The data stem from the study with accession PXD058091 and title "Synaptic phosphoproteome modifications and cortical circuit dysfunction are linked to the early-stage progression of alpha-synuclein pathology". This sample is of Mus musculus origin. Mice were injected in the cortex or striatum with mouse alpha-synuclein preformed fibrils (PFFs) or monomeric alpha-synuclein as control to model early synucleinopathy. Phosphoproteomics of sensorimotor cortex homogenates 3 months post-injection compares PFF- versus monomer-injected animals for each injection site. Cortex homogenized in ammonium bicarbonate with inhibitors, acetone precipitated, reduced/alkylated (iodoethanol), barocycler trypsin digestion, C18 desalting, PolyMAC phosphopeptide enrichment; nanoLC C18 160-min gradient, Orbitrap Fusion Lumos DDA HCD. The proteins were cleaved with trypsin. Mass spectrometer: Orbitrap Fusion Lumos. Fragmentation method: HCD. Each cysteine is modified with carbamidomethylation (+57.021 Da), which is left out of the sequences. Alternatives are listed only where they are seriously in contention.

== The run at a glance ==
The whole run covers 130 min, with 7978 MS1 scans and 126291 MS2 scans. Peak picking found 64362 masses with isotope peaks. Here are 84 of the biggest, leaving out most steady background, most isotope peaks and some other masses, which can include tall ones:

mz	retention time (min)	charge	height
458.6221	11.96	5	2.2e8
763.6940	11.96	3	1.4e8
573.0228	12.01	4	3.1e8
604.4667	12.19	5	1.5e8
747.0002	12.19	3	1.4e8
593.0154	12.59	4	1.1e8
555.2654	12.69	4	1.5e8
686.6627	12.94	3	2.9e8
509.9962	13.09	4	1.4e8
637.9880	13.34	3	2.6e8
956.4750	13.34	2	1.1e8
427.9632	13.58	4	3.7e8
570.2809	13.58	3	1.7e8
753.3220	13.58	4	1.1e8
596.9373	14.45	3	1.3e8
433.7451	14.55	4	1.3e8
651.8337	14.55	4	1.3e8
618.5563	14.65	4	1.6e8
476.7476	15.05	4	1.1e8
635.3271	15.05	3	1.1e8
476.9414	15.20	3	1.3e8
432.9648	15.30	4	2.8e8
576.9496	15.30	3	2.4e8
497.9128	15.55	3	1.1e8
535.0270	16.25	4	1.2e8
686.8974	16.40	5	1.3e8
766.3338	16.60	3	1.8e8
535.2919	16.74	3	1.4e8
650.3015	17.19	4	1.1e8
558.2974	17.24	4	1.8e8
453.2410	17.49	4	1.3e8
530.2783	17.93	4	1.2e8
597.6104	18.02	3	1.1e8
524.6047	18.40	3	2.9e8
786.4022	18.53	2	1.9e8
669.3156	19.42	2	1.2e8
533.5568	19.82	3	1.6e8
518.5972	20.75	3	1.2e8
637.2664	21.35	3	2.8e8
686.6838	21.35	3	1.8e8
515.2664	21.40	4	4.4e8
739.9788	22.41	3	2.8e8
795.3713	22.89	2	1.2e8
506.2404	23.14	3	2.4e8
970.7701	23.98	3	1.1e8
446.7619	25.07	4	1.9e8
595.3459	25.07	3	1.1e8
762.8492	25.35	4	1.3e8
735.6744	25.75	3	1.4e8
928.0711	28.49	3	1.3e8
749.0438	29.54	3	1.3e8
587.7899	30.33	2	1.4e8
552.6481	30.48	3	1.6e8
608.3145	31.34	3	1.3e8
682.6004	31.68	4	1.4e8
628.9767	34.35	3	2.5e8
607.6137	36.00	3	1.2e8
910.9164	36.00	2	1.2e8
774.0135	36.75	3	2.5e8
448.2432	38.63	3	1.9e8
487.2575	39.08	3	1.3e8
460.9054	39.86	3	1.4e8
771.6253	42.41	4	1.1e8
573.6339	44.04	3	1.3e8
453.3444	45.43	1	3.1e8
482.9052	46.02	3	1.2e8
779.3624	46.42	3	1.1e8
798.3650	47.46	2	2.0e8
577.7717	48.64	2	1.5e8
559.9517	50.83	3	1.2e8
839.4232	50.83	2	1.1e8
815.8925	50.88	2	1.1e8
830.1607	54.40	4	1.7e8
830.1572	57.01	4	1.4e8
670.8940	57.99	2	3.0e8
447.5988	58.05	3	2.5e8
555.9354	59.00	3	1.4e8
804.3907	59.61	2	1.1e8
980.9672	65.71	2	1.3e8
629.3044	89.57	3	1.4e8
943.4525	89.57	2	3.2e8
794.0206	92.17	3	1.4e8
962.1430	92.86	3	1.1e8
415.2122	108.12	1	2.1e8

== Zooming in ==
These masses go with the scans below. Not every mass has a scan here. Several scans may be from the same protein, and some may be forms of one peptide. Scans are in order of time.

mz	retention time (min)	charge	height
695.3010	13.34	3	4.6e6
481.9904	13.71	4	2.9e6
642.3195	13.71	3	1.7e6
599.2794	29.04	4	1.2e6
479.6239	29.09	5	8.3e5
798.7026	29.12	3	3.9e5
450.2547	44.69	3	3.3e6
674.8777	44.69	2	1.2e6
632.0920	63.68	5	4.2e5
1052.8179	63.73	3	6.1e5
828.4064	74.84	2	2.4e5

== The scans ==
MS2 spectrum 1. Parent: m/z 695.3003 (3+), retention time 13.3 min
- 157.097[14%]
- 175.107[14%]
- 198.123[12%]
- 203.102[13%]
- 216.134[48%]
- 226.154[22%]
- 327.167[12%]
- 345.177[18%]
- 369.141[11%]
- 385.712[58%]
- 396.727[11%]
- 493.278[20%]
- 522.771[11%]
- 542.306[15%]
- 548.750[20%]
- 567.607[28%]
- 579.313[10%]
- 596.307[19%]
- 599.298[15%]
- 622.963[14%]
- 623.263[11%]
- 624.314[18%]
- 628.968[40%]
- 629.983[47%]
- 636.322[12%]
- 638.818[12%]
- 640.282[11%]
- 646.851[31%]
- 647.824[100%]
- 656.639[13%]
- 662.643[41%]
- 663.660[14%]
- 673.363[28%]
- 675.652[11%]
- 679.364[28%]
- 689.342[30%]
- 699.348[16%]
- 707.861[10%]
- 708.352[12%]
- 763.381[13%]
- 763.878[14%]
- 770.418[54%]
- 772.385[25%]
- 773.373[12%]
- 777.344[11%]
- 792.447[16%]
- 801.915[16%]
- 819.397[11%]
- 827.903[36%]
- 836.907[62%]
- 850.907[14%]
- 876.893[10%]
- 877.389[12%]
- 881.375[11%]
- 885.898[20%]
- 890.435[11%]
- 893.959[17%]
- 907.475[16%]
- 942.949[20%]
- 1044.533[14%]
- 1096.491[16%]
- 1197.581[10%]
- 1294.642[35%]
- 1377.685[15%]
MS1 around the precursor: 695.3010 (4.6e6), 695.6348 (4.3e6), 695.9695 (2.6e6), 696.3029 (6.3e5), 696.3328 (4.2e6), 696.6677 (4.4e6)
Top hit: SKEEQELHDIHS(+79.97)T(+79.97)RSK 0.80; or SKEEQELHDIHS(+79.97)TRS(+79.97)K 0.05
Localization is not certain.
Protein: Neuronal membrane glycoprotein M6-a (Gpm6a, P35802)
Labelled peaks for the leading candidate:
b(2) 216.134
p-H3PO4^3 662.643
b(9)^2 548.750
y(14)-H3PO4^2 885.898
b(3) 345.177
b(9) 1096.491
b(2)-H2O 198.123
b(14)-H3PO4^2 M+1 877.389
b(3)-H2O 327.167
y(7)-H3PO4 890.435
y(6)-H3PO4 777.344
y(5)-H3PO4 640.282
b(14)-H3PO4^2 876.893

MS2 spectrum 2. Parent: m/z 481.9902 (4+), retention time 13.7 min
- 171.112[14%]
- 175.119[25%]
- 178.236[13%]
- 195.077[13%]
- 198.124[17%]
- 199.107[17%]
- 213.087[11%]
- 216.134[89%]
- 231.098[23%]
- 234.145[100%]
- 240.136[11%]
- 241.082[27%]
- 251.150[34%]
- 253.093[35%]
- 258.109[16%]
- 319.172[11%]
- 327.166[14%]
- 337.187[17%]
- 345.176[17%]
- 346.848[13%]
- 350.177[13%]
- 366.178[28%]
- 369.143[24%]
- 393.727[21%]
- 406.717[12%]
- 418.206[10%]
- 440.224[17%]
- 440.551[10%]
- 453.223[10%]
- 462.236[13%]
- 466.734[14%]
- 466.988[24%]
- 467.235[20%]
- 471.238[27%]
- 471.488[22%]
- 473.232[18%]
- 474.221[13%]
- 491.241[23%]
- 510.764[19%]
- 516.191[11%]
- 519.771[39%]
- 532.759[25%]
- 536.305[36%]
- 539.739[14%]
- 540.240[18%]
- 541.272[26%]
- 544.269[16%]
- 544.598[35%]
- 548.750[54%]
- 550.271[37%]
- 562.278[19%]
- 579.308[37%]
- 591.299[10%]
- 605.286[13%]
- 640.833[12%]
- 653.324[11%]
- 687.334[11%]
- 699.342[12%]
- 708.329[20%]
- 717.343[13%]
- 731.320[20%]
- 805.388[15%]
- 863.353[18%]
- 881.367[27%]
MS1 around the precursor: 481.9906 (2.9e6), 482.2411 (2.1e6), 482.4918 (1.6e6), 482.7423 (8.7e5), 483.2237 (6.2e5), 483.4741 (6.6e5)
Top hit: SKEEQELHDIHSTR(+0.98)SK 0.90
Protein: Neuronal membrane glycoprotein M6-a (Gpm6a, P35802)
Labelled peaks:
y(2) 234.145
b(2) 216.134
b(9)^2 548.750
y(5) 579.308
internal HD 253.093
internal LH 251.150
internal LHD 366.178
y(9)^2 541.272
y(9)-NH3^2 532.759
b(8)^2 491.241
b(6) 731.320
b(12)-H2O^2 708.329
y(5)-NH3 562.278
b(9)-NH3^2 540.240
b(2)-H2O 198.124
b(2)-NH3 199.107
b(3) 345.176
internal EQ 258.109
b(3)-H2O 327.166
b(9)-H2O^2 539.739
y(6)-NH3^2 350.177
b(12)^2 717.343
b(4) 474.221
b(10)^2 605.286
y(7)-NH3^2 406.717
y(6)-NH3 699.342
y(11)-H2O^2 653.324
internal EEQE 516.191

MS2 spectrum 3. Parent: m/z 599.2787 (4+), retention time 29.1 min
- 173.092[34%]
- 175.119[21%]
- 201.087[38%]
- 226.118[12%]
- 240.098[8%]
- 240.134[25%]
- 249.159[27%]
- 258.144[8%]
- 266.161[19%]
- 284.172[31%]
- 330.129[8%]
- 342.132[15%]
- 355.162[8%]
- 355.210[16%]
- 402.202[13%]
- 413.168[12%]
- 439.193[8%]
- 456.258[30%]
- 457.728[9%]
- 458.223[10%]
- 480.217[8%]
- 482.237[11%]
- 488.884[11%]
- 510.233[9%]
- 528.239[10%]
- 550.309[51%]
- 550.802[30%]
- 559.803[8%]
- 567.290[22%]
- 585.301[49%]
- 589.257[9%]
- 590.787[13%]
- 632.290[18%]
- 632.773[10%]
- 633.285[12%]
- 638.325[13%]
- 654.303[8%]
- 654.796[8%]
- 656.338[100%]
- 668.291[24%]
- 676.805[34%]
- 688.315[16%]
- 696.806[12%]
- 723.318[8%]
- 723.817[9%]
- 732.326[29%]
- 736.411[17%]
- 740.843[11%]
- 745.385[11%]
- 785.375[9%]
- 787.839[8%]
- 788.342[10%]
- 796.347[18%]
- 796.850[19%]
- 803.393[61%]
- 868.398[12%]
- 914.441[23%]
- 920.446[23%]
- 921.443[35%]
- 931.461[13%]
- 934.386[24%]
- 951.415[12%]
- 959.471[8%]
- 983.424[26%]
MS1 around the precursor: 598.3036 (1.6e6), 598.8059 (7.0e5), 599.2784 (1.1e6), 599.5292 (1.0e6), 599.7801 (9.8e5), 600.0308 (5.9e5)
Top hit: AEEKTEDMKN(+0.98)SAQQFAETAHK 0.95
Protein: Syntaxin-binding protein 6 (Stxbp6, Q8R3T5)
Labelled peaks:
y(6) 656.338
y(7) 803.393
y(5) 585.301
b(2) 201.087
a(2) 173.092
y(2) 284.172
y(4) 456.258
b(13)^2 732.326
internal EK-H2O 240.134
b(8) 934.386
b(12)^2 668.291
y(8)-NH3 914.441
y(5)-H2O 567.290
b(14)^2 M+1 796.850
y(2)-H2O 266.161
b(14)^2 796.347
b(6) 688.315
y(3) 355.210
y(8) 931.461
y(7)^2 402.202
y(6)-H2O 638.325
b(11)^2 632.773
b(4) 458.223
b(14)-NH3^2 M+1 788.342
b(13)-NH3^2 723.817
b(10)^2 589.257
y(8)-NH3^2 457.728
b(13)-H2O^2 723.318
internal ETAH 439.193
b(3) 330.129
internal EK 258.144
b(14)-NH3^2 787.839

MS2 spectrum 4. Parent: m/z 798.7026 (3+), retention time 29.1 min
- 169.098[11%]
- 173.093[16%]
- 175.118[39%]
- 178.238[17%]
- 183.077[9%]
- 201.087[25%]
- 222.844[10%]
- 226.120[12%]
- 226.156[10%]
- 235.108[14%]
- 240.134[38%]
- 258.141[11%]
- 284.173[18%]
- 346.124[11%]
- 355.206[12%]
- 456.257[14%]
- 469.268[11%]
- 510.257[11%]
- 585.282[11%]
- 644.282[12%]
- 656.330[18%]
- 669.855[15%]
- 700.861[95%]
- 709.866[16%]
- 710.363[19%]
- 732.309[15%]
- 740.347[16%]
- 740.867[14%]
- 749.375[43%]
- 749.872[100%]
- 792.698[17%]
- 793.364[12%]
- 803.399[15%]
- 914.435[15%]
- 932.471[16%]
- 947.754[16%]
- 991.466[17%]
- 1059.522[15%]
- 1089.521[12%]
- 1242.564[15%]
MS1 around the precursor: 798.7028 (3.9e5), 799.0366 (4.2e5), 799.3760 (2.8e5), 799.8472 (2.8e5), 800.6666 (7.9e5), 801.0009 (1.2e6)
The same neutral mass as scan 3, at another charge and at about the same time. Recurring here: scan 3's b(2), b(13)^2, y(2), y(3), y(4), y(6) and y(7).
Top hit: AEEKTEDMKN(+0.98)SAQQFAETAHK 0.80; or AEEKTEDMKNSAQQFAETAHK with an M+1 precursor 0.05
The extra dalton could be deamidation or an isotope peak.
Protein: Syntaxin-binding protein 6 (Stxbp6, Q8R3T5)
Labelled peaks for the leading candidate:
b(2) 201.087
y(2) 284.173
y(6) 656.330
p-H2O^3 792.698
a(2) 173.093
b(13)^2 732.309
y(7) 803.399
y(9) 1059.522
y(8)-NH3 914.435
y(4) 456.257
y(3) 355.206
internal TED 346.124
b(2)-H2O 183.077

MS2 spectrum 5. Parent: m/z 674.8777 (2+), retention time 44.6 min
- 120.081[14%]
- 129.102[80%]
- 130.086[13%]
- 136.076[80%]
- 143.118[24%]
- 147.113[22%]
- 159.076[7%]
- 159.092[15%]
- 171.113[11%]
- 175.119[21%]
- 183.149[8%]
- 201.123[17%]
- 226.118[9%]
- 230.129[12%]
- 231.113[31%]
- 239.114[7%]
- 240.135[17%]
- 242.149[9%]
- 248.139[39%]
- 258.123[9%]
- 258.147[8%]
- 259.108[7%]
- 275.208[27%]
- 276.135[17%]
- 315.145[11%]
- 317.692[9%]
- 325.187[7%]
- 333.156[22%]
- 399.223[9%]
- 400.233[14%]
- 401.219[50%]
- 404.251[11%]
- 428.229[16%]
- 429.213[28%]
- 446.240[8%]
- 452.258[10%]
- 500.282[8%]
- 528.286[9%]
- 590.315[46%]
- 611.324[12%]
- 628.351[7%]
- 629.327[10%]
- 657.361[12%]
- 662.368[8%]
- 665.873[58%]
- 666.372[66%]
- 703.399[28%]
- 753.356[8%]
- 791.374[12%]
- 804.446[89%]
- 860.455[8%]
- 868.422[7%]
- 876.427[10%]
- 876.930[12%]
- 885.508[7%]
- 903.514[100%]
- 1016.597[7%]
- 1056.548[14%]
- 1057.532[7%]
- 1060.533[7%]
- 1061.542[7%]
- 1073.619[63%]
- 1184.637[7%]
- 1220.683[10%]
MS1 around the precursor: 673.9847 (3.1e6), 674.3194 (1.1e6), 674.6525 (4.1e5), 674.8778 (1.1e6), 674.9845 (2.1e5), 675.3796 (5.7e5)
Top hit: QFGIVTIGEEKK 0.99
Protein: Neuronal membrane glycoprotein M6-a (Gpm6a, P35802)
Labelled peaks:
y(8) 903.514
y(7) 804.446
y(1)-H2O 129.102
p-H2O^2 M+1 666.372
y(10) 1073.619
p-H2O^2 665.873
y(5) 590.315
a(2) 248.139
b(4)-NH3 429.213
y(6) 703.399
y(2) 275.208
internal GI-CO 143.118
b(3) 333.156
y(1) 147.113
internal EK-H2O 240.135
b(2) 276.135
internal VT 201.123
b(4)-H2O 428.229
imm. F 120.081
y(1)-NH3 130.086
y(3) 404.251
b(3)-H2O 315.145
internal GI 171.113
y(11) 1220.683
y(8)^2 452.258
b(6)-NH3 629.327
b(5)-NH3 528.286
b(2)-H2O 258.123
b(4) 446.240
internal EK 258.147
y(8)-H2O 885.508
y(9) 1016.597
b(11)-H2O 1184.637
b(6)-H2O 628.351
b(2)-NH3 259.108

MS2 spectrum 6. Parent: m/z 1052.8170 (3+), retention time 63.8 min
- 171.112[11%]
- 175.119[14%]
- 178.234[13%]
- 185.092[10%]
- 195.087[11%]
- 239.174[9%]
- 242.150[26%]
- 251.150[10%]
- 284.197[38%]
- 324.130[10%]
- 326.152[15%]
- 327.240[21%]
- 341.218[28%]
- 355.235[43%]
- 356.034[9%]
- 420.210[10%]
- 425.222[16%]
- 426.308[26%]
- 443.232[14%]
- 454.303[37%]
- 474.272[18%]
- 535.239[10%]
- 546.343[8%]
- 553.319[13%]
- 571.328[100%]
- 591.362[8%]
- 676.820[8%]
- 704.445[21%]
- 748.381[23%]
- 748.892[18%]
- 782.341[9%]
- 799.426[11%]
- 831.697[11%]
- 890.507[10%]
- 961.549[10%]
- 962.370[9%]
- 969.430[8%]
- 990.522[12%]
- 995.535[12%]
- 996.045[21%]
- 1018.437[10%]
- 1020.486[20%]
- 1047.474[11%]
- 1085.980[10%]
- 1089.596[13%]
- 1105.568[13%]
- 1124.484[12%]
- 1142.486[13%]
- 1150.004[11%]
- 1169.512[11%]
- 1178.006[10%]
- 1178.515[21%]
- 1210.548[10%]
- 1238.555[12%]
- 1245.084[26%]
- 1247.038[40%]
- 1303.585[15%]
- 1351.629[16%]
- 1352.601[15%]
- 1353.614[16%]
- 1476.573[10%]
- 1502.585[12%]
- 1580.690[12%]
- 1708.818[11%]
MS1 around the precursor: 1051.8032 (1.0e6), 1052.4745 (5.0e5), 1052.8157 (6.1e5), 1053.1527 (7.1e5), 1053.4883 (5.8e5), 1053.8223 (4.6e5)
Top hit: LGLAVIHGEAQCTELDMDDGRHS(+79.97)PPMVK 0.90
Protein: Phosphoribosyl pyrophosphate synthase-associated protein 1 (Prpsap1, Q9D0M1)
Labelled peaks:
y(5) 571.328
b(4) 355.235
b(3) 284.197
b(5) 454.303
internal GLAV 341.218
internal GLA 242.150
a(5) 426.308
a(4) 327.240
y(21)-H3PO4^2 M+1 1178.515
b(7) 704.445
y(4) 474.272
y(12)-H3PO4 1351.629
internal PPMV 425.222
internal PPM 326.152
y(24)-H3PO4^2 1352.601
y(10)-H3PO4 1105.568
b(11) 1089.596
y(9)-H3PO4 990.522
b(2) 171.112
y(21)-H3PO4^2 1178.006
b(9) 890.507
internal HGE 324.130
b(10) 961.549

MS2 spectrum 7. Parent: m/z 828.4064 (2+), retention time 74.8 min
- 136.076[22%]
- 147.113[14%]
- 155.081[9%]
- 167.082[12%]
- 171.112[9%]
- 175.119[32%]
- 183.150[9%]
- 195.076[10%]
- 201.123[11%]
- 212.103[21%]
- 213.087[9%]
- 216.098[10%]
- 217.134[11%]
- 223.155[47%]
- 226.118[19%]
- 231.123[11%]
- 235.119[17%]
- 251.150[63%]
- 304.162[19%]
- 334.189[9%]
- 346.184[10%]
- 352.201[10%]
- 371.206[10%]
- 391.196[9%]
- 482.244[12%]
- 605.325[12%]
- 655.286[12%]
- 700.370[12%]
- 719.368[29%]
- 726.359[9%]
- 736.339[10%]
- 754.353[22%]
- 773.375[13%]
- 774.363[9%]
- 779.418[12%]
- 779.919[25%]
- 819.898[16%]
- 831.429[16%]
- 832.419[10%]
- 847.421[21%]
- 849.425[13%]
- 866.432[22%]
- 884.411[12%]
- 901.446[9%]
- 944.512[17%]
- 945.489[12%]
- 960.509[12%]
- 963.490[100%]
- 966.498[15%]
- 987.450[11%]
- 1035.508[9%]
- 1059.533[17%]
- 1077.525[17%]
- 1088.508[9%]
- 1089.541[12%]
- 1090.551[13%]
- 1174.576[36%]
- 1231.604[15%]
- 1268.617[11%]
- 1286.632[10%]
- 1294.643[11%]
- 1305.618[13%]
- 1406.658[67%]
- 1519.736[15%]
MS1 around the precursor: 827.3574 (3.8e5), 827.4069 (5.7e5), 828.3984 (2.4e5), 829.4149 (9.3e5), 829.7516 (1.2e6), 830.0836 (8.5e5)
Top hit: S(+79.97)AISKEIFAPLDER 0.65; or SAIS(+79.97)KEIFAPLDER 0.25
Localization is not certain.
Protein: Syntaxin-binding protein 6 (Stxbp6, Q8R3T5)
Labelled peaks for the leading candidate:
y(1) 175.119
y(7) 847.421
y(2) 304.162
p-NH3^2 819.898
y(9) M+1 1090.551
y(8) 960.509
y(6) 700.370
p-H3PO4^2 779.418
y(9) 1089.541

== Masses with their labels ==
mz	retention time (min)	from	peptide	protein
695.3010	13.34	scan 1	SKEEQELHDIHS(+79.97)T(+79.97)RSK (site uncertain)	Gpm6a
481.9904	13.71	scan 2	SKEEQELHDIHSTR(+0.98)SK	Gpm6a
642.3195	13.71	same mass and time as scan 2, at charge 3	SKEEQELHDIHSTR(+0.98)SK	Gpm6a
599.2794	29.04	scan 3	AEEKTEDMKN(+0.98)SAQQFAETAHK	Stxbp6
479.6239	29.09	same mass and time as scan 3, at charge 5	AEEKTEDMKN(+0.98)SAQQFAETAHK	Stxbp6
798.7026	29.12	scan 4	AEEKTEDMKN(+0.98)SAQQFAETAHK (uncertain)	Stxbp6
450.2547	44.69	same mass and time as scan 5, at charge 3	QFGIVTIGEEKK	Gpm6a
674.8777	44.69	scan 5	QFGIVTIGEEKK	Gpm6a
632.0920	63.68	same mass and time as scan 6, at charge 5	LGLAVIHGEAQCTELDMDDGRHS(+79.97)PPMVK	Prpsap1
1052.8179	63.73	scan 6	LGLAVIHGEAQCTELDMDDGRHS(+79.97)PPMVK	Prpsap1
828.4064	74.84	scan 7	S(+79.97)AISKEIFAPLDER (site uncertain)	Stxbp6

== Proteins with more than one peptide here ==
- Scans 1, 2 and 5: 2 peptides of Neuronal membrane glycoprotein M6-a (Gpm6a, P35802). These scans cover residues 179-190 and 256-271 of its 278 residues.
- Scans 3, 4 and 7: 2 peptides of Syntaxin-binding protein 6 (Stxbp6, Q8R3T5). These scans cover residues 5-18 and 183-203 of its 210 residues.